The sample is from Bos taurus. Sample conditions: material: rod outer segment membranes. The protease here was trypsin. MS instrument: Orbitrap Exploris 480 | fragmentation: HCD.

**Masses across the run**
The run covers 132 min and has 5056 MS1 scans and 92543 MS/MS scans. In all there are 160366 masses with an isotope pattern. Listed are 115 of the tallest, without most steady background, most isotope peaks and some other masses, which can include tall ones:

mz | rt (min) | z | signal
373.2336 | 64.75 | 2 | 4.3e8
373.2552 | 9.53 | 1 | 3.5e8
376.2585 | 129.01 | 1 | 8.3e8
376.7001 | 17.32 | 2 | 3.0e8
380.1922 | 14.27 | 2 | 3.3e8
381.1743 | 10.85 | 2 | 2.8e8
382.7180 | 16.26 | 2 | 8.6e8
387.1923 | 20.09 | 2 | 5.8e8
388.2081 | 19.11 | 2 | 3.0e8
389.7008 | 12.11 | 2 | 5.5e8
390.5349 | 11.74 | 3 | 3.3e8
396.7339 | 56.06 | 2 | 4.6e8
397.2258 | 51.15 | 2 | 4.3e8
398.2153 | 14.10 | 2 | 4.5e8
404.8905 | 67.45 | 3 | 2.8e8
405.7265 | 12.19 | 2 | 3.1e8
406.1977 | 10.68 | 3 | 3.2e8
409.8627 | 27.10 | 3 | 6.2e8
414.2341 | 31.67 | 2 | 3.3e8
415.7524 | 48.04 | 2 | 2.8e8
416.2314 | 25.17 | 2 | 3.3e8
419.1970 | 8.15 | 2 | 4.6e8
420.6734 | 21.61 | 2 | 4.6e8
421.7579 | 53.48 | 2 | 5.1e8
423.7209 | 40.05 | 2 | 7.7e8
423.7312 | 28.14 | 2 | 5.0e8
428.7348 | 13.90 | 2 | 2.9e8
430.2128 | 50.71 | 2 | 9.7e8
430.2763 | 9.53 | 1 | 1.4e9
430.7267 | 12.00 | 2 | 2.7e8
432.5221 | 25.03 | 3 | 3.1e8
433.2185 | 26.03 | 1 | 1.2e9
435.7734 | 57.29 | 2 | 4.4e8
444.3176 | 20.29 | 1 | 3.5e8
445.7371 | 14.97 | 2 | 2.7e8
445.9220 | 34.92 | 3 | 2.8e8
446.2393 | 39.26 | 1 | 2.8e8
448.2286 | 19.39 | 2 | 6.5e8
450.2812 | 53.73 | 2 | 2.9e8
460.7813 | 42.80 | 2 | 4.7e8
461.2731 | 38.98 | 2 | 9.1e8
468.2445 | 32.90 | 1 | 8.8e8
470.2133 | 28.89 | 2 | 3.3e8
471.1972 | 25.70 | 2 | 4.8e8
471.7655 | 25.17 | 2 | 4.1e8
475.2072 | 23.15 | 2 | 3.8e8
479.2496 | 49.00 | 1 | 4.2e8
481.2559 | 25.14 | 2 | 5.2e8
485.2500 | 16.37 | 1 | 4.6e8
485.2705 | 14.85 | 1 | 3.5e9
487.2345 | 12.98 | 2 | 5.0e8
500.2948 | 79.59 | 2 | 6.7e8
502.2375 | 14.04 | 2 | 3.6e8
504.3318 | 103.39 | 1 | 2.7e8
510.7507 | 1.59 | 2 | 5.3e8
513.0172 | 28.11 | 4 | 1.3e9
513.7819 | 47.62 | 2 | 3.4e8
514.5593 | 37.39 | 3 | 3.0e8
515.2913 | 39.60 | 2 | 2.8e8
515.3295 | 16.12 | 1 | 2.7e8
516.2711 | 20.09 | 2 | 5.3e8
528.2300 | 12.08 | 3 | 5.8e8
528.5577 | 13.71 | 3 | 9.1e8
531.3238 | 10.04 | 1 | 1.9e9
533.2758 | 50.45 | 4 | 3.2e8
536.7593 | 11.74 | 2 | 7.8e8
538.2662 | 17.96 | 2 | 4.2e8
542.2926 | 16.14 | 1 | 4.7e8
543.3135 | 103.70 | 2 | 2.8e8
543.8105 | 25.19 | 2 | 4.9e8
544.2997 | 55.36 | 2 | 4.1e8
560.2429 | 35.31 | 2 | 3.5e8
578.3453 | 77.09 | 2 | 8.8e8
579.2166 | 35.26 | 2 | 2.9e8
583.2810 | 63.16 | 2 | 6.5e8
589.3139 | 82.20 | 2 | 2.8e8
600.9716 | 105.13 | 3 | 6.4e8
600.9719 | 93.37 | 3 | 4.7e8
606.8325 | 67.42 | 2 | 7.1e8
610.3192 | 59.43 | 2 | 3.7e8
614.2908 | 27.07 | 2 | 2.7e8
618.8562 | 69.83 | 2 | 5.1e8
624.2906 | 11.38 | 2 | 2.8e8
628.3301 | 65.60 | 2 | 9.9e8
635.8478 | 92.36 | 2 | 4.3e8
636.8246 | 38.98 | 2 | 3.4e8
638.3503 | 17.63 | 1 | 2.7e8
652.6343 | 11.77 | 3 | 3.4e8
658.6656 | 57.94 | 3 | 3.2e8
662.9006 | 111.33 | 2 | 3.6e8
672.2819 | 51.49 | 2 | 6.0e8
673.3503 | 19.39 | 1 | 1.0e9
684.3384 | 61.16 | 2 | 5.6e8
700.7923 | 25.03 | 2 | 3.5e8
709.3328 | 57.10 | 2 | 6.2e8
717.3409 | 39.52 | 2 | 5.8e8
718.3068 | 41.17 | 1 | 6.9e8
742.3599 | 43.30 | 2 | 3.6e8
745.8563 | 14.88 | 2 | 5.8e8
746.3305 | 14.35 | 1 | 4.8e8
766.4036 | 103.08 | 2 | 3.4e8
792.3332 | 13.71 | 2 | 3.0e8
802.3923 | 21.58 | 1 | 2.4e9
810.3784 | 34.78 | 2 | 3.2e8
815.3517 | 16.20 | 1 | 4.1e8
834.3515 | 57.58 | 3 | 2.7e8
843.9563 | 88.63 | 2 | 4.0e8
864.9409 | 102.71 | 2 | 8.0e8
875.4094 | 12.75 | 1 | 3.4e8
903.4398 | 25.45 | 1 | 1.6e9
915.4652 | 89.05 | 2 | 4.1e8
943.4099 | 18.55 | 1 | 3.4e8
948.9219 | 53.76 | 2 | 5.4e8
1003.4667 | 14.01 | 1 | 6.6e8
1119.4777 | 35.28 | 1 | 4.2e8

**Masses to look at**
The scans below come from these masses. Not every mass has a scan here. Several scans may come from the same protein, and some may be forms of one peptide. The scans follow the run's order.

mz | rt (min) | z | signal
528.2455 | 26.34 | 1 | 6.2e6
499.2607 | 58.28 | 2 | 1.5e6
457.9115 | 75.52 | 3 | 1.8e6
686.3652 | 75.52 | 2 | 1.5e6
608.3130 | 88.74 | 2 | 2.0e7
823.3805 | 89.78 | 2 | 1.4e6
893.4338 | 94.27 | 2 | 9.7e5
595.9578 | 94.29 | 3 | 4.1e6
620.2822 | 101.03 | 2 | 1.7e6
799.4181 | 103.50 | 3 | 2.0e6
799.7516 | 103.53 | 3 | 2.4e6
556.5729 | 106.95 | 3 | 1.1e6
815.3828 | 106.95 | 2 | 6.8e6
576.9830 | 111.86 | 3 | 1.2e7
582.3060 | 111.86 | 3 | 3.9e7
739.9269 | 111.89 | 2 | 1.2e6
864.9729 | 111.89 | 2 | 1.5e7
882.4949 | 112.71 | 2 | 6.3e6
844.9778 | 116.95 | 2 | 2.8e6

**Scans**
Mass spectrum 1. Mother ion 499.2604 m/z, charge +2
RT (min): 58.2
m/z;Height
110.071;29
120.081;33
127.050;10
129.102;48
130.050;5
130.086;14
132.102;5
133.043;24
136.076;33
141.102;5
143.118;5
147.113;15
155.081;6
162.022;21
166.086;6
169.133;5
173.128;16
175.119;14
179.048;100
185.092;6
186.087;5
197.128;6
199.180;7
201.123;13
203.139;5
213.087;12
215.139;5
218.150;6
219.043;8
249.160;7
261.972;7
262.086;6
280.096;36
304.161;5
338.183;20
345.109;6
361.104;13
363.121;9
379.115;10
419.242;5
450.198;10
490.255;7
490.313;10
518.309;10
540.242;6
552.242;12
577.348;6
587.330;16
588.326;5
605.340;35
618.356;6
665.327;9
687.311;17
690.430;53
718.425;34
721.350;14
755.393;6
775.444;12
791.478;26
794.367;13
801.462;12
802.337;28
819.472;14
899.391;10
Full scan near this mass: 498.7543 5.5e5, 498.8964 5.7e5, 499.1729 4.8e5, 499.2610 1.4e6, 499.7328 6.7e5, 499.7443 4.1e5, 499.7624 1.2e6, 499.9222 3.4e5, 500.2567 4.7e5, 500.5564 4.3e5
Peak labels: 179.048 -> y1, 280.096 -> y2, 419.242 -> b3, 518.309 -> b4, 605.340 -> b5, 718.425 -> b6, 819.472 -> b7, 262.086 -> y2-H2O, 587.330 -> b5-H2O, 801.462 -> b7-H2O, 490.313 -> a4, 577.348 -> a5, 690.430 -> a6, 791.478 -> a7, 490.255 -> prec-H2O^2, 133.043 -> imm. C(cam), 136.076 -> imm. Y
Top hit: RVYVSLTC[Carbamidomethyl]
Confidence: very strong
Protein: S-arrestin (SAG, P08168)

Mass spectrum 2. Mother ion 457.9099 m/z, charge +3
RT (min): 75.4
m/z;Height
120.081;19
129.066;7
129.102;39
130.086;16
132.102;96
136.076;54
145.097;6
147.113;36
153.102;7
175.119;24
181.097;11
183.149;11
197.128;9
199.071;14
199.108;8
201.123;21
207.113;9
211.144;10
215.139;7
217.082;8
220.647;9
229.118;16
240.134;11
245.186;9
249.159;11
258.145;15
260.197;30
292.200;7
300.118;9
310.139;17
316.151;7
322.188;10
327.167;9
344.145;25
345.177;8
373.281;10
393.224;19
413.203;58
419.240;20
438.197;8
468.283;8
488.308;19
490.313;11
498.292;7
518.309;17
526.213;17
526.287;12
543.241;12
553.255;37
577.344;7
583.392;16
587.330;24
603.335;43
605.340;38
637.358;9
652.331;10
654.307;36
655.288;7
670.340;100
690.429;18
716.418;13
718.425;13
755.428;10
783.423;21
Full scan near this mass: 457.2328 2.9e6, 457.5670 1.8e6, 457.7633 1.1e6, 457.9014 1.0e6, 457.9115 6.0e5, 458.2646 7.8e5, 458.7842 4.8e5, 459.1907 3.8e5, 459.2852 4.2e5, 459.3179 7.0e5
Against scan 1, the neutral mass is about 374.20 Da heavier. The peaks in common include scan 1's b3, b4, b5 and b6. Shifted by that mass: that scan's y1 to 553.255 (y4 here), y2 to 654.307 (y5 here).
Peak labels: 175.119 -> y1, 322.188 -> y2, 393.224 -> y3, 553.255 -> y4, 654.307 -> y5, 419.240 -> b3, 518.309 -> b4, 605.340 -> b5, 718.425 -> b6, 120.081 -> b2-NH3^2, 587.330 -> b5-H2O, 490.313 -> a4, 577.344 -> a5, 690.429 -> a6, 136.076 -> imm. Y
Top hit: RVYVSLTC[Carbamidomethyl]AFR
Confidence: very strong
Protein: S-arrestin (SAG, P08168)

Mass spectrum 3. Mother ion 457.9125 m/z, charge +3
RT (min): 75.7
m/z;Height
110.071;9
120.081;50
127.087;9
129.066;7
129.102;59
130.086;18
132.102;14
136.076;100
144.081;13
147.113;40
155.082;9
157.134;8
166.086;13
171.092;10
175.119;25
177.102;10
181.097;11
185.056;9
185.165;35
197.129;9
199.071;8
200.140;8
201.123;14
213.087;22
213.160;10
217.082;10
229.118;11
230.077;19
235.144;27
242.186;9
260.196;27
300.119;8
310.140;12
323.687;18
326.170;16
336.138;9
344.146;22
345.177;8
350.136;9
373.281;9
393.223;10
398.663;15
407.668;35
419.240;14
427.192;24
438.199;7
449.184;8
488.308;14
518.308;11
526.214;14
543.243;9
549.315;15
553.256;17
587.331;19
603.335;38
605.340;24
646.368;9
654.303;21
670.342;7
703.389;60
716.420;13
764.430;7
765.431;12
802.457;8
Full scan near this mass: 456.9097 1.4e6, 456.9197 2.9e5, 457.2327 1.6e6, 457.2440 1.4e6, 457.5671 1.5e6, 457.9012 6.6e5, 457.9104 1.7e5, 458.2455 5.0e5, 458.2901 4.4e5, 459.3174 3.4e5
The same precursor as scan 2 and at about the same time. Recurring here: that scan's b3, b4, b5, y1, y3, y4 and y5.
Peak labels: 175.119 -> y1, 393.223 -> y3, 553.256 -> y4, 654.303 -> y5, 419.240 -> b3, 518.308 -> b4, 605.340 -> b5, 120.081 -> b2-NH3^2, 587.331 -> b5-H2O, 136.076 -> imm. Y
Top hit: RVYVSLTC[Carbamidomethyl]AFR
Confidence: very strong
Protein: S-arrestin (SAG, P08168)

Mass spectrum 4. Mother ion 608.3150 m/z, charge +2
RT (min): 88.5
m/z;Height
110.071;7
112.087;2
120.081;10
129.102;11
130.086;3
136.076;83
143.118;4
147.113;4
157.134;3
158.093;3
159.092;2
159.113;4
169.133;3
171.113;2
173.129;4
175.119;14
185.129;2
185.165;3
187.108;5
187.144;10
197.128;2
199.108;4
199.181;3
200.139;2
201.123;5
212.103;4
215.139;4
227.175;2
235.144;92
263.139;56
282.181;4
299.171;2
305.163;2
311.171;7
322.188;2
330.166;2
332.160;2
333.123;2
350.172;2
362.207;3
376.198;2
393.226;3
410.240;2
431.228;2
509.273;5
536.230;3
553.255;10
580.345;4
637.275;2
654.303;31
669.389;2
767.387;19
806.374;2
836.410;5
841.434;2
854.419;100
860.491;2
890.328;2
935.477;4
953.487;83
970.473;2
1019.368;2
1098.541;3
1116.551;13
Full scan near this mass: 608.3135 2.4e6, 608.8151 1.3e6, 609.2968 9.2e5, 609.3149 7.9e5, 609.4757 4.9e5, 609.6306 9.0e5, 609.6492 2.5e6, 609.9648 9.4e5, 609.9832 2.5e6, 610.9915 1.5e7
Against scan 2, the neutral mass is about 156.09 Da lighter. Recurring here: scan 2's y1, y2, y3, y4 and y5. Shifted by that mass: that scan's b4 to 362.207 (b3 here).
Peak labels: 175.119 -> y1, 322.188 -> y2, 393.226 -> y3, 553.255 -> y4, 654.303 -> y5, 767.387 -> y6, 854.419 -> y7, 953.487 -> y8, 1116.551 -> y9, 263.139 -> b2, 362.207 -> b3, 158.093 -> y1-NH3, 305.163 -> y2-NH3, 376.198 -> y3-NH3, 536.230 -> y4-NH3, 637.275 -> y5-NH3, 836.410 -> y7-H2O, 935.477 -> y8-H2O, 1098.541 -> y9-H2O, 431.228 -> b4-H2O, 235.144 -> a2, 159.113 -> internal-VS-CO, 173.129 -> internal-SL-CO, 187.108 -> internal-VS, 187.144 -> internal-LT-CO, 197.128 -> internal-LT-H2O, 201.123 -> internal-SL, 215.139 -> internal-LT, 332.160 -> internal-YVS-H2O, 333.123 -> internal-TC[Carbamidomethyl]A, 350.172 -> internal-YVS, 112.087 -> imm. R-NH3, 120.081 -> imm. F, 136.076 -> imm. Y
Top hit: VYVSLTC[Carbamidomethyl]AFR
Confidence: very strong
Protein: S-arrestin (SAG, P08168)

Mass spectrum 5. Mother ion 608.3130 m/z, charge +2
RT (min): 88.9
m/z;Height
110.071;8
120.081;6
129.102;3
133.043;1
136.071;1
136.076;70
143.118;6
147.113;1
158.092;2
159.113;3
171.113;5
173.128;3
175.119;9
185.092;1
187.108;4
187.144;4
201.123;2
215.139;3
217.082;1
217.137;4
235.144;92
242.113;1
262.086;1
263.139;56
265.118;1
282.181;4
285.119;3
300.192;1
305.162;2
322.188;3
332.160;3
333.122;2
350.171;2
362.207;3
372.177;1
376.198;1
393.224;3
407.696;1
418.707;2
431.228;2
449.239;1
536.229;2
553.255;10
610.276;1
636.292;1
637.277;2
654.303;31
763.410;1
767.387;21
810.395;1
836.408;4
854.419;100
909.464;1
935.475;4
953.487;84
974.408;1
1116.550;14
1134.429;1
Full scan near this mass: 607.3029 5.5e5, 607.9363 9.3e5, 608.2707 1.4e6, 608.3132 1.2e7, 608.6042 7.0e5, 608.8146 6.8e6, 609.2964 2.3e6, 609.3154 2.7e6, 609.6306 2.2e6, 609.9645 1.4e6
The same precursor as scan 4 and at about the same time. The peaks in common include scan 4's y2, y3, y4, y5, y6, y7, y8 and y9.
Peak labels: 175.119 -> y1, 322.188 -> y2, 393.224 -> y3, 553.255 -> y4, 654.303 -> y5, 767.387 -> y6, 854.419 -> y7, 953.487 -> y8, 1116.550 -> y9, 263.139 -> b2, 362.207 -> b3, 449.239 -> b4, 158.092 -> y1-NH3, 305.162 -> y2-NH3, 376.198 -> y3-NH3, 536.229 -> y4-NH3, 636.292 -> y5-H2O, 637.277 -> y5-NH3, 836.408 -> y7-H2O, 418.707 -> y7-H2O^2, 935.475 -> y8-H2O, 431.228 -> b4-H2O, 235.144 -> a2, 159.113 -> internal-VS-CO, 173.128 -> internal-SL-CO, 187.108 -> internal-VS, 187.144 -> internal-LT-CO, 201.123 -> internal-SL, 215.139 -> internal-LT, 262.086 -> internal-TC[Carbamidomethyl], 282.181 -> internal-VSL-H2O, 300.192 -> internal-VSL, 332.160 -> internal-YVS-H2O, 333.122 -> internal-TC[Carbamidomethyl]A, 350.171 -> internal-YVS, 120.081 -> imm. F, 133.043 -> imm. C(cam), 136.076 -> imm. Y
Top hit: VYVSLTC[Carbamidomethyl]AFR
Confidence: very strong
Protein: S-arrestin (SAG, P08168)

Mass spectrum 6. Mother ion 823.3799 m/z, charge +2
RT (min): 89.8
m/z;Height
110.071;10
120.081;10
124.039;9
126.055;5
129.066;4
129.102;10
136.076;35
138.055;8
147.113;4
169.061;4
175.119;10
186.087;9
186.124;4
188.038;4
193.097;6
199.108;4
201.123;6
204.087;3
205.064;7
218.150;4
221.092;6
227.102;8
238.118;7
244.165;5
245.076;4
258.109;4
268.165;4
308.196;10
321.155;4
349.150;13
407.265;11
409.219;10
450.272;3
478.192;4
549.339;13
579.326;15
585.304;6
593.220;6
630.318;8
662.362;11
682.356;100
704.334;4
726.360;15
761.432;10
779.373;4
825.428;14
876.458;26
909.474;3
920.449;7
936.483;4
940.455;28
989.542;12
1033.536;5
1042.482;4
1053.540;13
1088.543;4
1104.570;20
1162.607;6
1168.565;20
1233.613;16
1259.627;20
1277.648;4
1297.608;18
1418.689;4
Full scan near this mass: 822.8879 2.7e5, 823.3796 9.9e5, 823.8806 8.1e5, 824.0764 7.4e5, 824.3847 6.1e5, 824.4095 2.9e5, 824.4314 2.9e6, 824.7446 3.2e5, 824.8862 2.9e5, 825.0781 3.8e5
Peak labels: 175.119 -> y1, 409.219 -> y3, 579.326 -> y5, 726.360 -> y6, 825.428 -> y7, 940.455 -> y8, 1053.540 -> y9, 1168.565 -> y10, 1297.608 -> y11, 221.092 -> b2, 349.150 -> b3, 478.192 -> b4, 593.220 -> b5, 662.362 -> y6-CH4SO, 761.432 -> y7-CH4SO, 876.458 -> y8-CH4SO, 989.542 -> y9-CH4SO, 1104.570 -> y10-CH4SO, 1233.613 -> y11-CH4SO, 704.334 -> y12-H2O^2, 1418.689 -> y13-CH4SO, 193.097 -> a2, 321.155 -> a3, 120.081 -> imm. F, 136.076 -> imm. Y
Top hit: YGQEDIDVM[Oxidation]GLSFR
Confidence: very strong
Protein: S-arrestin (SAG, P08168)

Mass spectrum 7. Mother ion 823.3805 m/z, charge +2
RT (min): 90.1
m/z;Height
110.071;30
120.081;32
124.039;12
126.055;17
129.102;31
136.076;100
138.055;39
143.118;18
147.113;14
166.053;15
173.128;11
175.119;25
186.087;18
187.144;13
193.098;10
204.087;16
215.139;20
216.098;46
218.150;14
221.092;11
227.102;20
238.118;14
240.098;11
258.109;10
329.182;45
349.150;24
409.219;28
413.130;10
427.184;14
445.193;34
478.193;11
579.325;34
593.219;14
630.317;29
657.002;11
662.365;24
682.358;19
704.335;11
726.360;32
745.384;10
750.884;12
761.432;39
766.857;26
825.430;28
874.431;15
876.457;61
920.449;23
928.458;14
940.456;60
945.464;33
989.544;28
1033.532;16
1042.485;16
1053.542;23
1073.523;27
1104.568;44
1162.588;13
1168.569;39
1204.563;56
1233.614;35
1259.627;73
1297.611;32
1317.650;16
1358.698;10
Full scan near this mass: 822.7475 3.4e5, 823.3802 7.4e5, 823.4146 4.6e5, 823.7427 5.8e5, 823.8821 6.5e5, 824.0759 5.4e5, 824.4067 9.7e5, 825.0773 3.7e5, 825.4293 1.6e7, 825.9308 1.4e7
The same precursor as scan 6 and at about the same time. Recurring here: that scan's y3, y5, y6, y7, y8, y9, y10 and y11.
Peak labels: 175.119 -> y1, 409.219 -> y3, 579.325 -> y5, 726.360 -> y6, 825.430 -> y7, 940.456 -> y8, 1053.542 -> y9, 1168.569 -> y10, 1297.611 -> y11, 221.092 -> b2, 349.150 -> b3, 478.193 -> b4, 593.219 -> b5, 662.365 -> y6-CH4SO, 761.432 -> y7-CH4SO, 876.457 -> y8-CH4SO, 989.544 -> y9-CH4SO, 1104.568 -> y10-CH4SO, 1233.614 -> y11-CH4SO, 704.335 -> y12-H2O^2, 193.098 -> a2, 120.081 -> imm. F, 136.076 -> imm. Y
Top hit: YGQEDIDVM[Oxidation]GLSFR
Confidence: very strong
Protein: S-arrestin (SAG, P08168)

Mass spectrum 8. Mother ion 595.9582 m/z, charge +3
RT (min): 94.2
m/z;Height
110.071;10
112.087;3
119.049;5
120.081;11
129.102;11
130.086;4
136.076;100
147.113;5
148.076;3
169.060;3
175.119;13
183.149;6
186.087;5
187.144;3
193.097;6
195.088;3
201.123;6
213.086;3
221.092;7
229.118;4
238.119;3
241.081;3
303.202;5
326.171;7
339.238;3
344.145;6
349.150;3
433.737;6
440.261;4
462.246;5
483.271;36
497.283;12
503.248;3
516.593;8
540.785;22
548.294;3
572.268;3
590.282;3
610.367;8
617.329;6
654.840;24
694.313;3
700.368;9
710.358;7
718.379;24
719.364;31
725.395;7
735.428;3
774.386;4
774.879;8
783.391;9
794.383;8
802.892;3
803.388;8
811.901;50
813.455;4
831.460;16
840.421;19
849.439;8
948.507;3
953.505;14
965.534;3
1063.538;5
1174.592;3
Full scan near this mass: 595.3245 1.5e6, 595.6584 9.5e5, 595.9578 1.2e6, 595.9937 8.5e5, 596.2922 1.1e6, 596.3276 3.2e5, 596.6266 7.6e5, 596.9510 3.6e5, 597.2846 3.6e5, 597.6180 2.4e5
Relative to scan 7, the neutral mass is about 140.11 Da heavier. Recurring here: that scan's b2, b3 and y1. Moved by the same mass: scan 7's y7 to 965.534 (y8 here).
Peak labels: 175.119 -> y1, 735.428 -> y6, 433.737 -> y7^2, 965.534 -> y8, 483.271 -> y8^2, 540.785 -> y9^2, 654.840 -> y11^2, 719.364 -> y12^2, 783.391 -> y13^2, 811.901 -> y14^2, 221.092 -> b2, 349.150 -> b3, 548.294 -> y4-NH3, 849.439 -> y7-NH3, 948.507 -> y8-NH3, 1063.538 -> y9-NH3, 710.358 -> y12-H2O^2, 774.386 -> y13-H2O^2, 774.879 -> y13-NH3^2, 802.892 -> y14-H2O^2, 803.388 -> y14-NH3^2, 193.097 -> a2, 590.282 -> prec-NH3^3, 186.087 -> internal-GQ, 201.123 -> internal-LS, 229.118 -> internal-DI, 344.145 -> internal-DID, 112.087 -> imm. R-NH3, 120.081 -> imm. F, 136.076 -> imm. Y
Top hit: YGQEDIDVMGLSFRR
Confidence: very strong
Protein: S-arrestin (SAG, P08168)
Probably co-isolated: KPIDYTILDDIGHGVK/3 at m/z 595.33, with 147.113 -> y1, 303.202 -> y3, 339.238 -> b3, 440.261 -> y4, 497.283 -> y5, 610.367 -> y6, 617.329 -> b5, 718.379 -> b6, 725.395 -> y7, 831.460 -> b7, 840.421 -> y8, 953.505 -> y9, 1174.592 -> b10

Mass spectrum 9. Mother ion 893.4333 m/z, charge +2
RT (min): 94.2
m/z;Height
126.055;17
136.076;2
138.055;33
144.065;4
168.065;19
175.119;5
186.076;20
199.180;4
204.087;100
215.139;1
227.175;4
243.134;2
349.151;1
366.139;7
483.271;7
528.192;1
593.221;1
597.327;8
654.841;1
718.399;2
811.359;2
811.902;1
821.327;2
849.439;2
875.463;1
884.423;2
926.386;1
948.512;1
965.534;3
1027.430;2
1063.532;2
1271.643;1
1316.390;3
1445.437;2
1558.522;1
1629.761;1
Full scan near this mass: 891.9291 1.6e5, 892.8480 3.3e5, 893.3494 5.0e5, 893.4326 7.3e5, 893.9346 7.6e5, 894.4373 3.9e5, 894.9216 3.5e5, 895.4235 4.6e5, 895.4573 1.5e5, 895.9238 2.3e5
Same neutral mass as scan 8, in a different charge state and at about the same time. Shared peaks include that scan's b3, y1, y8, y8^2, y11^2 and y14^2.
Peak labels: 175.119 -> y1, 965.534 -> y8, 483.271 -> y8^2, 597.327 -> y10^2, 654.841 -> y11^2, 811.902 -> y14^2, 349.151 -> b3, 593.221 -> b5, 821.327 -> b7, 718.399 -> y6-NH3, 849.439 -> y7-NH3, 948.512 -> y8-NH3, 1063.532 -> y9-NH3, 884.423 -> prec-H2O^2, 136.076 -> imm. Y
Top hit: YGQEDIDVMGLSFRR
Confidence: strong
Protein: S-arrestin (SAG, P08168)

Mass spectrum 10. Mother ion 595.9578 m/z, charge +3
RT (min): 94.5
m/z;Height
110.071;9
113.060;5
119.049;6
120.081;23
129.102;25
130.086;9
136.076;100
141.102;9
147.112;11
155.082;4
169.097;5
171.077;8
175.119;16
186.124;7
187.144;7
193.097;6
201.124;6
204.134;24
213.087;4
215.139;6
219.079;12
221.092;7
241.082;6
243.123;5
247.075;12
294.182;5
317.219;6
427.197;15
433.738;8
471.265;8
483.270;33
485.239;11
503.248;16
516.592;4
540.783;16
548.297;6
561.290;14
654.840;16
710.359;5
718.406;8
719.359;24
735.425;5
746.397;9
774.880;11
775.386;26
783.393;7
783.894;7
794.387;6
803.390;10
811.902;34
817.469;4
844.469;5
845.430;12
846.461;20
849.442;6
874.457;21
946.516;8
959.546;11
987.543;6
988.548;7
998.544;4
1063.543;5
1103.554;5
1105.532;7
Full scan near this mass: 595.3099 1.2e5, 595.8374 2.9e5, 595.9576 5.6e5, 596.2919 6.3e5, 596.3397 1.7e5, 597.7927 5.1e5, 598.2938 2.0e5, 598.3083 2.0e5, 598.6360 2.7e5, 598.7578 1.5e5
Same neutral mass as scan 9, at another charge and at about the same time. The peaks in common include that scan's y1, y8^2, y11^2 and y14^2.
Peak labels: 175.119 -> y1, 735.425 -> y6, 433.738 -> y7^2, 483.270 -> y8^2, 540.783 -> y9^2, 654.840 -> y11^2, 719.359 -> y12^2, 783.393 -> y13^2, 811.902 -> y14^2, 221.092 -> b2, 548.297 -> y4-NH3, 718.406 -> y6-NH3, 849.442 -> y7-NH3, 1063.543 -> y9-NH3, 710.359 -> y12-H2O^2, 774.880 -> y13-NH3^2, 803.390 -> y14-NH3^2, 193.097 -> a2, 201.124 -> internal-LS, 120.081 -> imm. F, 136.076 -> imm. Y, 783.894 -> y13^2 iso1
Top hit: YGQEDIDVMGLSFRR
Confidence: very strong
Protein: S-arrestin (SAG, P08168)

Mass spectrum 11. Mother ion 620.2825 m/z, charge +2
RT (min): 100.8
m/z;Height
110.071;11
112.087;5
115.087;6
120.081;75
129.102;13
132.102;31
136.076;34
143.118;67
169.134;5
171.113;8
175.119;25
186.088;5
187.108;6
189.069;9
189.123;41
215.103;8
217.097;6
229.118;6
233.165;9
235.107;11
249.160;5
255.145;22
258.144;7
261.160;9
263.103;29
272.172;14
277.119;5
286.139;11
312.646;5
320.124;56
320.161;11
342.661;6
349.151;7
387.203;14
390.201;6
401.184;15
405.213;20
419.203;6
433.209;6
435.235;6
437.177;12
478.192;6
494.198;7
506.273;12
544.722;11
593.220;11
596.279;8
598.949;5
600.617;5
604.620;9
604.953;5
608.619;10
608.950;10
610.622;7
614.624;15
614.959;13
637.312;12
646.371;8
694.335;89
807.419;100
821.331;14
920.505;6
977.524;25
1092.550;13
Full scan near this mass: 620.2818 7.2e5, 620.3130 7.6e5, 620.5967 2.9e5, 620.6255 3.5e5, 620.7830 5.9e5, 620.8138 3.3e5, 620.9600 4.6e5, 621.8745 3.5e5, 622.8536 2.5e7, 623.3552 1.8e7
Compared with scan 9, the neutral mass is about 546.30 Da lighter. The peaks in common include that scan's b3, b5 and b7.
Peak labels: 132.102 -> y1, 189.123 -> y2, 320.161 -> y3, 349.151 -> b3, 478.192 -> b4, 593.220 -> b5, 821.331 -> b7, 171.113 -> y2-H2O, 136.076 -> imm. Y
Top hit: YGQEDIDVMGL
Confidence: strong
Protein: S-arrestin (SAG, P08168)

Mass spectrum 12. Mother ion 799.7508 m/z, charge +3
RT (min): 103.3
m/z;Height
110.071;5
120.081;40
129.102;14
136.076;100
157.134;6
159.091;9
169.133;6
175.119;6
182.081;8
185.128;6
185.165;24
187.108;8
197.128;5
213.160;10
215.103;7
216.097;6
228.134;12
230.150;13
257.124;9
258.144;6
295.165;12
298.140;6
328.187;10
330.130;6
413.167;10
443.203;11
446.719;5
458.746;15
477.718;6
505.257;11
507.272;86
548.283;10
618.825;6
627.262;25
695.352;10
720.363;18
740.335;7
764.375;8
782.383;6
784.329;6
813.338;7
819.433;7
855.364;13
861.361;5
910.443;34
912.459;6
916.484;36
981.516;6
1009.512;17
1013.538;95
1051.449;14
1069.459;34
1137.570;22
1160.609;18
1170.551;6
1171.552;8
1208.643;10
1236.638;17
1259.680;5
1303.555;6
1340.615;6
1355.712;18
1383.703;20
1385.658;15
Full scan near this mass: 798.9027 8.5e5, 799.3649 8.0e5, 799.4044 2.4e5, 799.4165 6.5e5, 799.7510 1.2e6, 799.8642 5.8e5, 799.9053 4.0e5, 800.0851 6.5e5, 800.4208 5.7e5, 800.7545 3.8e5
Peak labels: 175.119 -> y1, 720.363 -> y8, 819.433 -> y9, 916.484 -> y10, 458.746 -> y10^2, 1013.538 -> y11, 507.272 -> y11^2, 1160.609 -> y12, 1259.680 -> y13, 548.283 -> b4, 695.352 -> b5, 782.383 -> b6, 910.443 -> b7, 1009.512 -> b8, 505.257 -> b8^2, 1137.570 -> b9, 1236.638 -> b10, 618.825 -> b10^2, 1383.703 -> b11, 764.375 -> b6-H2O, 446.719 -> b7-H2O^2, 981.516 -> a8, 1208.643 -> a10, 1355.712 -> a11, 169.133 -> internal-PV-CO, 197.128 -> internal-PV, 216.097 -> internal-SQ, 228.134 -> internal-QV, 120.081 -> imm. F, 136.076 -> imm. Y
Top hit: RDLYFSQVQVFPPVGASGATTR via the M+1 peak
Confidence: very strong
Protein: S-arrestin (SAG, P08168)

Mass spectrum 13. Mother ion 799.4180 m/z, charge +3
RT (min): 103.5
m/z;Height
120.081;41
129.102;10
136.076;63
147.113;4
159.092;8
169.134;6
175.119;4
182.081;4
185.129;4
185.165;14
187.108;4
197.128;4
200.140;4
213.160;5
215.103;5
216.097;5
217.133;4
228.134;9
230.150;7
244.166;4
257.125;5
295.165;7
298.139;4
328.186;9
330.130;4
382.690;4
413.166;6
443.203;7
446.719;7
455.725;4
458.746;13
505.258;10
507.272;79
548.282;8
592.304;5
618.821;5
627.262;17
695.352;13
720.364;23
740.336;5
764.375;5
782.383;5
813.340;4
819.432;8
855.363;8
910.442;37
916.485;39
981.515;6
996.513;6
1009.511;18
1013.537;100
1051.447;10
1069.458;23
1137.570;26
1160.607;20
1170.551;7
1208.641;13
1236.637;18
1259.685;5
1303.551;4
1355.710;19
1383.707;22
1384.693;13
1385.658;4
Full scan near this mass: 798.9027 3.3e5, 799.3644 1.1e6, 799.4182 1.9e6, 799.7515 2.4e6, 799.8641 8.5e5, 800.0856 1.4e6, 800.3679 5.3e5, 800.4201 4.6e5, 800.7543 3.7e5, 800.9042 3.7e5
Peak labels: 175.119 -> y1, 592.304 -> y6, 720.364 -> y8, 819.432 -> y9, 916.485 -> y10, 458.746 -> y10^2, 1013.537 -> y11, 507.272 -> y11^2, 1160.607 -> y12, 1259.685 -> y13, 548.282 -> b4, 695.352 -> b5, 782.383 -> b6, 910.442 -> b7, 455.725 -> b7^2, 1009.511 -> b8, 505.258 -> b8^2, 1137.570 -> b9, 1236.637 -> b10, 618.821 -> b10^2, 1383.707 -> b11, 996.513 -> y11-NH3, 764.375 -> b6-H2O, 382.690 -> b6-H2O^2, 446.719 -> b7-H2O^2, 981.515 -> a8, 1208.641 -> a10, 1355.710 -> a11, 169.134 -> internal-PV-CO, 197.128 -> internal-PV, 200.140 -> internal-QV-CO, 216.097 -> internal-SQ, 228.134 -> internal-QV, 120.081 -> imm. F, 136.076 -> imm. Y
Top hit: RDLYFSQVQVFPPVGASGATTR
Confidence: very strong
Protein: S-arrestin (SAG, P08168)

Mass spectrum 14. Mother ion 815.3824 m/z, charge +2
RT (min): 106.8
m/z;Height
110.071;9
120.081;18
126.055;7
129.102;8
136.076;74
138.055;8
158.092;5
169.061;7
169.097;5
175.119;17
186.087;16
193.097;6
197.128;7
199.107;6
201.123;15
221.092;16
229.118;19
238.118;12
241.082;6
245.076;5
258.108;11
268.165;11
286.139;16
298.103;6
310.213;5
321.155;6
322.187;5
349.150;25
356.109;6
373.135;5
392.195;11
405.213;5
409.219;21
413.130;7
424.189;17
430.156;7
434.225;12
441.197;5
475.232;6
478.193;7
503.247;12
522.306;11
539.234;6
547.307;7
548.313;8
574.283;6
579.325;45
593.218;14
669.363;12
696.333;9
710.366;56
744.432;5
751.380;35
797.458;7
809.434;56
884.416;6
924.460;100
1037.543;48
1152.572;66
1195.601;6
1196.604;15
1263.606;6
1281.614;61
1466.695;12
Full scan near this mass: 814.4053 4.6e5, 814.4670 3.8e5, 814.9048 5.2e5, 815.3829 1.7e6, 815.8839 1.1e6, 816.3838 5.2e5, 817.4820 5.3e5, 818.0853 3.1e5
Relative to scan 6, this peptide measures about 16.00 Da lighter. The peaks in common include that scan's b2, b3, b4, b5, y1, y3 and y5. Shifted by that mass: that scan's y6 to 710.366, y7 to 809.434, y8 to 924.460, y9 to 1037.543, y10 to 1152.572.
Peak labels: 175.119 -> y1, 322.187 -> y2, 409.219 -> y3, 522.306 -> y4, 579.325 -> y5, 710.366 -> y6, 809.434 -> y7, 924.460 -> y8, 1037.543 -> y9, 1152.572 -> y10, 1281.614 -> y11, 1466.695 -> y13, 221.092 -> b2, 349.150 -> b3, 478.193 -> b4, 593.218 -> b5, 158.092 -> y1-NH3, 392.195 -> y3-NH3, 1263.606 -> y11-H2O, 696.333 -> y12-H2O^2, 193.097 -> a2, 321.155 -> a3, 186.087 -> internal-GQ, 201.123 -> internal-LS, 229.118 -> internal-DI, 245.076 -> internal-ED, 258.108 -> internal-QE, 373.135 -> internal-QED, 405.213 -> internal-GLSF, 430.156 -> internal-GQED, 120.081 -> imm. F, 136.076 -> imm. Y
Top hit: YGQEDIDVMGLSFR
Confidence: very strong
Protein: S-arrestin (SAG, P08168)

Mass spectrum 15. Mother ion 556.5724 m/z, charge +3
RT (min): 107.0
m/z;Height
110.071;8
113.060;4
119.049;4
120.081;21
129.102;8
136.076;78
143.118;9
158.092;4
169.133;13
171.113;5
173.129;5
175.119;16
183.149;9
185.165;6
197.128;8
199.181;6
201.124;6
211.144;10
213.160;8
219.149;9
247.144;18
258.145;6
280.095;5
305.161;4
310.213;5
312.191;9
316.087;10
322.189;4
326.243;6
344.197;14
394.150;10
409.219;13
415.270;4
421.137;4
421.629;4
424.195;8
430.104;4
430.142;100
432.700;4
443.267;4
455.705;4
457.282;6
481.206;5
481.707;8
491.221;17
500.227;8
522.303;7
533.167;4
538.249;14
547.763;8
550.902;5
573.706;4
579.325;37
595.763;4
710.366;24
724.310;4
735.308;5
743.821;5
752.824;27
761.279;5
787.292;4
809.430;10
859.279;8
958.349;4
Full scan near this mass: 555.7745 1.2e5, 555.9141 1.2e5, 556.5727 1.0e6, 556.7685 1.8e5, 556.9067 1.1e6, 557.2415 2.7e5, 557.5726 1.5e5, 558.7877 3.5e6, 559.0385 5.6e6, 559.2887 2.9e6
Relative to scan 14, the neutral mass is about 37.95 Da heavier. Shared peaks include scan 14's y1, y2, y3, y4, y5, y6 and y7.
Peak labels: 175.119 -> y1, 322.189 -> y2, 409.219 -> y3, 522.303 -> y4, 579.325 -> y5, 710.366 -> y6, 809.430 -> y7, 481.707 -> y8^2, 538.249 -> y9^2, 595.763 -> y10^2, 724.310 -> y12^2, 752.824 -> y13^2, 859.279 -> b7, 958.349 -> b8, 158.092 -> y1-NH3, 305.161 -> y2-NH3, 743.821 -> y13-H2O^2, 550.902 -> prec-NH3^3, 143.118 -> internal-GL-CO, 171.113 -> internal-GL, 173.129 -> internal-LS-CO, 201.124 -> internal-LS, 258.145 -> internal-GLS, 120.081 -> imm. F, 136.076 -> imm. Y
Top hit: YGQEDIDVMGLSFR with a calcium ion in place of two protons (+37.947 Da); the site is not settled
Confidence: strong
Protein: S-arrestin (SAG, P08168)

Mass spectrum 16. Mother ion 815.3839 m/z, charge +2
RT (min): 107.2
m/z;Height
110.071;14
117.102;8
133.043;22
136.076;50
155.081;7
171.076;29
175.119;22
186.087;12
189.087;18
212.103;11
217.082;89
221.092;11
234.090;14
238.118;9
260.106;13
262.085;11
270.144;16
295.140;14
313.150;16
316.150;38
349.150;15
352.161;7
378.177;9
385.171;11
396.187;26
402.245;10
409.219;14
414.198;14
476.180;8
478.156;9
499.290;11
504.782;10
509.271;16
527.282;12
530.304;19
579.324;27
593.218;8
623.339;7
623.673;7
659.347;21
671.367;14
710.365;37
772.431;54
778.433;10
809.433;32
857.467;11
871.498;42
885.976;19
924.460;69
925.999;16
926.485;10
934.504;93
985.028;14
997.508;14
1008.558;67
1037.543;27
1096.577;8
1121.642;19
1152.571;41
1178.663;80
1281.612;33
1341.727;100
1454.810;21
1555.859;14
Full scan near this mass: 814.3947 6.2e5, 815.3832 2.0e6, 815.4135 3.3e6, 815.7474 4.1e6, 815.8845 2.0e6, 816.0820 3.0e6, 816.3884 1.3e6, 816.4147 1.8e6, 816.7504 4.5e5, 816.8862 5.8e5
The same precursor as scan 14 and at about the same time. Recurring here: that scan's y3, y5, y6, y7, y8, y9, y10 and y11.
Peak labels: 175.119 -> y1, 409.219 -> y3, 579.324 -> y5, 710.365 -> y6, 809.433 -> y7, 924.460 -> y8, 1037.543 -> y9, 1152.571 -> y10, 1281.612 -> y11, 221.092 -> b2, 349.150 -> b3, 593.218 -> b5, 136.076 -> imm. Y
Top hit: YGQEDIDVMGLSFR
Confidence: very strong
Protein: S-arrestin (SAG, P08168)
Probably co-isolated: TDVC[Carbamidomethyl]TPGGTTIYGLHVLEQGGLR/3 at m/z 815.41, with 217.082 -> b2, 316.150 -> b3, 402.245 -> y4, 476.180 -> b4, 530.304 -> y5, 659.347 -> y6, 772.431 -> y7, 871.498 -> y8, 1008.558 -> y9, 1121.642 -> y10, 1178.663 -> y11, 1341.727 -> y12, 1454.810 -> y13, 1555.859 -> y14

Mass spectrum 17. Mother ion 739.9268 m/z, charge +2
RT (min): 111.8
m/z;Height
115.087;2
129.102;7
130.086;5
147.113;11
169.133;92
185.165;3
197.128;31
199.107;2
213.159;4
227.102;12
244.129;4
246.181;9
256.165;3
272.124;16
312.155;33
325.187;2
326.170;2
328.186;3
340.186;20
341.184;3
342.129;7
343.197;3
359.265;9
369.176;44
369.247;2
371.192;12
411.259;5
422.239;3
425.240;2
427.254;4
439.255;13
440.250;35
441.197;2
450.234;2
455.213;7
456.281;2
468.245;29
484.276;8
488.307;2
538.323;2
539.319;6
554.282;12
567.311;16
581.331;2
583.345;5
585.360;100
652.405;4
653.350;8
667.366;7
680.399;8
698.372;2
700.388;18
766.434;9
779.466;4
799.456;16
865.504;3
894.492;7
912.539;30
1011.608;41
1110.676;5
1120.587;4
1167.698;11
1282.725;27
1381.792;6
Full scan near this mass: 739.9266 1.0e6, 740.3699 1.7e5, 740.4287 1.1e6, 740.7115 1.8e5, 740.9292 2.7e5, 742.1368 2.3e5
Peak labels: 147.113 -> y1, 246.181 -> y2, 359.265 -> y3, 488.307 -> y4, 585.360 -> y5, 700.388 -> y6, 799.456 -> y7, 912.539 -> y8, 1011.608 -> y9, 1110.676 -> y10, 1167.698 -> y11, 1282.725 -> y12, 1381.792 -> y13, 197.128 -> b2, 312.155 -> b3, 369.176 -> b4, 468.245 -> b5, 567.311 -> b6, 680.399 -> b7, 779.466 -> b8, 894.492 -> b9, 1120.587 -> b11, 129.102 -> y1-H2O, 130.086 -> y1-NH3, 450.234 -> b5-H2O, 169.133 -> a2, 341.184 -> a4, 440.250 -> a5, 539.319 -> a6, 652.405 -> a7, 185.165 -> internal-VL-CO, 199.107 -> internal-PE-CO, 213.159 -> internal-VL, 227.102 -> internal-PE, 256.165 -> internal-GVV, 272.124 -> internal-VDG, 328.186 -> internal-LVD, 340.186 -> internal-PEL, 342.129 -> internal-DPE, 369.247 -> internal-GVVL, 371.192 -> internal-VDGV, 425.240 -> internal-LVDP, 427.254 -> internal-VLVD, 439.255 -> internal-PELV, 441.197 -> internal-VDPE, 455.213 -> internal-DPEL
Top hit: PVDGVVLVDPELVK
Confidence: very strong
Protein: S-arrestin (SAG, P08168)

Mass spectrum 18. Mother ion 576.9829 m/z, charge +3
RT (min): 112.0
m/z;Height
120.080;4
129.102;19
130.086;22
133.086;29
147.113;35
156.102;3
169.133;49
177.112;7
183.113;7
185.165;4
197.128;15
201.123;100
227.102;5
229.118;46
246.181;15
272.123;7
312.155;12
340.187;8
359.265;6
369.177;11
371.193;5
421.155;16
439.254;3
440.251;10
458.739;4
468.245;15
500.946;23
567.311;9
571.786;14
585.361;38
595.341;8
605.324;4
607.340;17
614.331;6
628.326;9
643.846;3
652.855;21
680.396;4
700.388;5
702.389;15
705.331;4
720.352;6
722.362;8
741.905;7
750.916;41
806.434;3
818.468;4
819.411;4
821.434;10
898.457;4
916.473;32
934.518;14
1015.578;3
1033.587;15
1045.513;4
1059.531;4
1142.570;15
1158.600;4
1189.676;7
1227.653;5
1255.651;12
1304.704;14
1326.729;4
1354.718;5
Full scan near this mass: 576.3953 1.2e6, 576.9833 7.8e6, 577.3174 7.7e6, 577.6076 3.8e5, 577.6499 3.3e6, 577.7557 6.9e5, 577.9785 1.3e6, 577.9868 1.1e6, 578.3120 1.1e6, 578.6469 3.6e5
Against scan 17, the neutral mass is about 250.09 Da heavier. The two peak together, so the shorter may have broken off the longer in the ion source. Shared peaks include that scan's y1, y2, y3 and y5.
Peak labels: 147.113 -> y1, 246.181 -> y2, 359.265 -> y3, 585.361 -> y5, 722.362 -> y6, 821.434 -> y7, 934.518 -> y8, 1033.587 -> y9, 1189.676 -> y11, 595.341 -> y11^2, 1304.704 -> y12, 652.855 -> y12^2, 702.389 -> y13^2, 750.916 -> y14^2, 500.946 -> y14^3, 229.118 -> b2, 129.102 -> y1-H2O, 130.086 -> y1-NH3, 1015.578 -> y9-H2O, 643.846 -> y12-H2O^2, 741.905 -> y14-H2O^2, 806.434 -> y15-H2O^2, 201.123 -> a2, 169.133 -> internal-PV-CO, 197.128 -> internal-PV, 227.102 -> internal-EP, 272.123 -> internal-VDG, 312.155 -> internal-PVD, 340.187 -> internal-PEL, 369.177 -> internal-PVDG, 371.193 -> internal-VDGV, 439.254 -> internal-PELV, 468.245 -> internal-PVDGV, 567.311 -> internal-PVDGVV
Top hit: VEPVDGVVLVDPELVK and a sodium ion in place of a proton (+21.982 Da), position not fixed by the fragments
Confidence: strong
Protein: S-arrestin (SAG, P08168)

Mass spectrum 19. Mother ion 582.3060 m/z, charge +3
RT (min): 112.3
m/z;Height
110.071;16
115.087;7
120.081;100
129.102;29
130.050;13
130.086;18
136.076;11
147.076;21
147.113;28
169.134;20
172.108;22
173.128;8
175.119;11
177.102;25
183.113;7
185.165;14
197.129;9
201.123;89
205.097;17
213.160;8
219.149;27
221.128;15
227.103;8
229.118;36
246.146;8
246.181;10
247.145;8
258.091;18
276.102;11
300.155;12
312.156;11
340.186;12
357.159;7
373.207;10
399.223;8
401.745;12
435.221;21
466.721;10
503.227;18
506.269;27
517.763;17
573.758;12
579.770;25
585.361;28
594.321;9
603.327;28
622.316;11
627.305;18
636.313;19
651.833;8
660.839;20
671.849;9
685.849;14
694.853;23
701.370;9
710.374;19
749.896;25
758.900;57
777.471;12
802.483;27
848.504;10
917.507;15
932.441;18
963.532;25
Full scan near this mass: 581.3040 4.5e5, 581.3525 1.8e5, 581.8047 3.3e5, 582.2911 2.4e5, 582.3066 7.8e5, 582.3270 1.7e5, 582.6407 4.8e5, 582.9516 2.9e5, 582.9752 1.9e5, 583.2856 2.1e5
Peak labels: 147.113 -> y1, 246.181 -> y2, 312.156 -> y5^2, 603.327 -> y11^2, 660.839 -> y12^2, 710.374 -> y13^2, 758.900 -> y14^2, 506.269 -> y14^3, 229.118 -> b2, 129.102 -> y1-H2O, 130.086 -> y1-NH3, 594.321 -> y11-H2O^2, 651.833 -> y12-H2O^2, 701.370 -> y13-H2O^2, 749.896 -> y14-H2O^2, 201.123 -> a2
Top hit: VEPVDGVVLVDPELVK and a calcium ion in place of two protons (+37.947 Da), position not fixed by the fragments
Confidence: weak
Protein: S-arrestin (SAG, P08168), if the peptide is right

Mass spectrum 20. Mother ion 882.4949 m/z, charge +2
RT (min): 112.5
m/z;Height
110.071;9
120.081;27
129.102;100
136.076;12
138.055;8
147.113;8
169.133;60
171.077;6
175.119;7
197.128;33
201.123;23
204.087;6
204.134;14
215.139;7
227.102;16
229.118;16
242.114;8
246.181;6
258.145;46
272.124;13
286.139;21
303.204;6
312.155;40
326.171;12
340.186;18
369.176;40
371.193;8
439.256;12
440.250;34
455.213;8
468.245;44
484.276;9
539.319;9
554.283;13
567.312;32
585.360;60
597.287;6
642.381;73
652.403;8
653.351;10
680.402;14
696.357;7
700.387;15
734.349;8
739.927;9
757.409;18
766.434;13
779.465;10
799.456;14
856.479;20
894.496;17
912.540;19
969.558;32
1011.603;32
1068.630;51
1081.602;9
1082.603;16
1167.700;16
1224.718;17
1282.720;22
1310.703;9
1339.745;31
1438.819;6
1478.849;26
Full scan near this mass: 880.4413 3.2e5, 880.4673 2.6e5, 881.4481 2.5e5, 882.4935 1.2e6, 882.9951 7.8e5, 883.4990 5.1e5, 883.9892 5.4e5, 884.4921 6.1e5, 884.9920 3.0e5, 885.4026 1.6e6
Peak labels: none
Top hit: no peptide assigned

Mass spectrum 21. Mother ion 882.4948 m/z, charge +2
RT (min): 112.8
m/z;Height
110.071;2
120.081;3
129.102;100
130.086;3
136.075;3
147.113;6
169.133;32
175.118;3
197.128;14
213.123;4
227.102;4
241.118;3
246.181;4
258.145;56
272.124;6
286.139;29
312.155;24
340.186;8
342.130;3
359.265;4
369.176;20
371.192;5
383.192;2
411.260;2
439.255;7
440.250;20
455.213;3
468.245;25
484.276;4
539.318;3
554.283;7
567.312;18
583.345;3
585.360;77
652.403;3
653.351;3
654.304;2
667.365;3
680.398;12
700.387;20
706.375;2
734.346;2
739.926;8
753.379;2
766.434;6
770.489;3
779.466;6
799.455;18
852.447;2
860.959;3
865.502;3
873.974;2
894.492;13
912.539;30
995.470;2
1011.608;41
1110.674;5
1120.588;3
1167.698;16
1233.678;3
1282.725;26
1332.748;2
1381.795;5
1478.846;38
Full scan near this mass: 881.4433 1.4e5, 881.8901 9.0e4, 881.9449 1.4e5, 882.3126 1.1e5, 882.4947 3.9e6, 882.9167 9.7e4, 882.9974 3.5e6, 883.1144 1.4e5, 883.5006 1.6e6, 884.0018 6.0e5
Relative to scan 18, this peptide measures about 35.05 Da heavier. Recurring here: that scan's y1, y2, y3 and y5.
Peak labels: 147.113 -> y1, 246.181 -> y2, 359.265 -> y3, 585.360 -> y5, 700.387 -> y6, 799.455 -> y7, 912.539 -> y8, 1011.608 -> y9, 1110.674 -> y10, 1167.698 -> y11, 1282.725 -> y12, 1381.795 -> y13, 1478.846 -> y14, 739.926 -> y14^2, 286.139 -> b2, 383.192 -> b3, 654.304 -> b6, 753.379 -> b7, 852.447 -> b8, 130.086 -> y1-NH3, 129.102 -> a1, 258.145 -> a2, 873.974 -> prec-NH3^2, 169.133 -> internal-PV-CO, 197.128 -> internal-PV, 227.102 -> internal-EP, 272.124 -> internal-VDG, 312.155 -> internal-PVD, 340.186 -> internal-PEL, 342.130 -> internal-DPE, 369.176 -> internal-PVDG, 371.192 -> internal-VDGV, 439.255 -> internal-PELV, 455.213 -> internal-DPEL, 468.245 -> internal-PVDGV, 567.312 -> internal-PVDGVV
Top hit: [Carbamidomethyl]-VEPVDGVVLVDPELVK
Confidence: weak
Next best: VE[Carbamidomethyl]PVDGVVLVDPELVK (very weak)
The peaks do not settle the modification site.
Protein: S-arrestin (SAG, P08168), if the peptide is right

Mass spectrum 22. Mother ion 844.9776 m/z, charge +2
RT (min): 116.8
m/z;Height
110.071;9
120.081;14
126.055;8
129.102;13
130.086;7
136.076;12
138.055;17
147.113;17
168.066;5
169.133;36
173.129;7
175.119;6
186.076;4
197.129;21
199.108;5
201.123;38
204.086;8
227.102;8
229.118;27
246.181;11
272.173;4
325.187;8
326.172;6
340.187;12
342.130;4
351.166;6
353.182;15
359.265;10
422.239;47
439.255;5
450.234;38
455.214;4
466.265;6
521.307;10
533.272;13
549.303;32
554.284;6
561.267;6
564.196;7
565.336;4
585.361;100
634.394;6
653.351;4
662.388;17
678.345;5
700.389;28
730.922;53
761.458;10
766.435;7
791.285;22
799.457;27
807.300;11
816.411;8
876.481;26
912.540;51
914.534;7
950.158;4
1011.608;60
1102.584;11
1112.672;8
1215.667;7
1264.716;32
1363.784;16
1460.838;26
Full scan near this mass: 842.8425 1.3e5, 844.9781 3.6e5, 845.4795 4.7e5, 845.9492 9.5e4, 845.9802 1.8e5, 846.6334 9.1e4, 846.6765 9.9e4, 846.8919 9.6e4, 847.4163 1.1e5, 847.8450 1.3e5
Against scan 18, the neutral mass is about 39.99 Da lighter. The peaks in common include scan 18's b2, y1, y2, y3 and y5. Shifted by that mass, divided by the ion's charge: that scan's y12 to 1264.716, y14^2 to 730.922.
Peak labels: 147.113 -> y1, 246.181 -> y2, 359.265 -> y3, 585.361 -> y5, 700.389 -> y6, 799.457 -> y7, 912.540 -> y8, 1011.608 -> y9, 1264.716 -> y12, 1363.784 -> y13, 1460.838 -> y14, 730.922 -> y14^2, 229.118 -> b2, 326.172 -> b3, 678.345 -> b7, 129.102 -> y1-H2O, 130.086 -> y1-NH3, 561.267 -> b6-H2O, 201.123 -> a2, 169.133 -> internal-PV-CO, 197.129 -> internal-PV, 199.108 -> internal-EP-CO, 227.102 -> internal-EP, 340.187 -> internal-PEL, 342.130 -> internal-DPE, 351.166 -> internal-PVD[Dehydrated]G, 353.182 -> internal-VD[Dehydrated]GV, 439.255 -> internal-PELV, 450.234 -> internal-PVD[Dehydrated]GV, 455.214 -> internal-DPEL, 549.303 -> internal-PVD[Dehydrated]GVV
Top hit: VEPVD[Dehydrated]GVVLVDPELVK
Confidence: strong
Protein: S-arrestin (SAG, P08168)

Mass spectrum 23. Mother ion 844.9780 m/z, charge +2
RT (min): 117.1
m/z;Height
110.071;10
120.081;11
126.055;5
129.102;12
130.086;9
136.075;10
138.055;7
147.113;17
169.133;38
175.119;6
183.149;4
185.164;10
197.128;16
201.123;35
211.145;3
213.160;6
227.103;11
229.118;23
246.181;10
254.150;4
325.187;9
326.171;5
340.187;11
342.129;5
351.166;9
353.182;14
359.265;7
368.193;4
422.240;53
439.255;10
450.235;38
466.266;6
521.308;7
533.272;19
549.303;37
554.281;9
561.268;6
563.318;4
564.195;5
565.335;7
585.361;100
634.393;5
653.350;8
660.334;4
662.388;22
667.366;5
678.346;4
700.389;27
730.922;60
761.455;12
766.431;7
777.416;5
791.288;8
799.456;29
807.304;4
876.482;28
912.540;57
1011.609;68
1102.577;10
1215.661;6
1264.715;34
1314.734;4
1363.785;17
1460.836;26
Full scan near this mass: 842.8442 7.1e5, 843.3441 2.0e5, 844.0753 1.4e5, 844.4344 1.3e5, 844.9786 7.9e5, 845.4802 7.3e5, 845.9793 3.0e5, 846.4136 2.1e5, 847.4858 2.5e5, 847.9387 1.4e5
Same precursor as scan 22 and at about the same time. Recurring here: scan 22's y6, y7, y8, y9, y12, y13, y14 and y14^2.
Peak labels: 147.113 -> y1, 246.181 -> y2, 359.265 -> y3, 585.361 -> y5, 700.389 -> y6, 799.456 -> y7, 912.540 -> y8, 1011.609 -> y9, 1264.715 -> y12, 1363.785 -> y13, 1460.836 -> y14, 730.922 -> y14^2, 229.118 -> b2, 326.171 -> b3, 678.346 -> b7, 777.416 -> b8, 129.102 -> y1-H2O, 130.086 -> y1-NH3, 561.268 -> b6-H2O, 660.334 -> b7-H2O, 201.123 -> a2, 169.133 -> internal-PV-CO, 185.164 -> internal-VL-CO, 197.128 -> internal-PV, 213.160 -> internal-VL, 227.103 -> internal-EP, 340.187 -> internal-PEL, 342.129 -> internal-DPE, 351.166 -> internal-PVD[Dehydrated]G, 353.182 -> internal-VD[Dehydrated]GV, 439.255 -> internal-PELV, 450.235 -> internal-PVD[Dehydrated]GV, 549.303 -> internal-PVD[Dehydrated]GVV
Top hit: VEPVD[Dehydrated]GVVLVDPELVK
Confidence: strong
Protein: S-arrestin (SAG, P08168)

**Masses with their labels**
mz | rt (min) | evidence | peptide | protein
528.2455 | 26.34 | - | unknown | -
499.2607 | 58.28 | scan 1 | RVYVSLTC[Carbamidomethyl] | SAG
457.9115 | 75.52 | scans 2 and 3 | RVYVSLTC[Carbamidomethyl]AFR | SAG
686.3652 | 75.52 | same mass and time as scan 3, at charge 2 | RVYVSLTC[Carbamidomethyl]AFR | SAG
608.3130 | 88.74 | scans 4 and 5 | VYVSLTC[Carbamidomethyl]AFR | SAG
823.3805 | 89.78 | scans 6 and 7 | YGQEDIDVM[Oxidation]GLSFR | SAG
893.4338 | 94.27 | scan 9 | YGQEDIDVMGLSFRR | SAG
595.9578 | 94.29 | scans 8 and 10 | YGQEDIDVMGLSFRR | SAG
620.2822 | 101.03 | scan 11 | YGQEDIDVMGL | SAG
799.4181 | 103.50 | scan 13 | RDLYFSQVQVFPPVGASGATTR | SAG
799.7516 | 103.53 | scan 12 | RDLYFSQVQVFPPVGASGATTR via the M+1 peak | SAG
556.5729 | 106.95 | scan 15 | YGQEDIDVMGLSFR with a calcium ion in place of two protons (+37.947 Da) (unlocalised) | SAG
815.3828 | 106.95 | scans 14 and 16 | YGQEDIDVMGLSFR | SAG
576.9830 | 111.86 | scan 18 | VEPVDGVVLVDPELVK + a sodium ion in place of a proton (+21.982 Da) (site open) | SAG
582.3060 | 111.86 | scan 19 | VEPVDGVVLVDPELVK, carrying a calcium ion in place of two protons (+37.947 Da) at an undetermined site (only a guess) | SAG, if the peptide is right
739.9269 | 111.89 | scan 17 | PVDGVVLVDPELVK | SAG
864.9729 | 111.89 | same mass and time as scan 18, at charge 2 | VEPVDGVVLVDPELVK with a sodium ion in place of a proton (+21.982 Da); the site is not settled | SAG
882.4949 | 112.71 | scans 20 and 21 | [Carbamidomethyl]-VEPVDGVVLVDPELVK (uncertain) | SAG, if the peptide is right
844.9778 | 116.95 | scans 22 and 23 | VEPVD[Dehydrated]GVVLVDPELVK | SAG

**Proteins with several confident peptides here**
- Scans 1, 2, 3, 4, 5, 6, 7, 8, 9, 10, 11, 12, 13, 14, 15, 16, 17, 18, 22 and 23: 9 peptides of S-arrestin (SAG, P08168). These scans cover residues 38-53 and 56-102 of its 404 residues. Scans 19 and 21 may belong here too.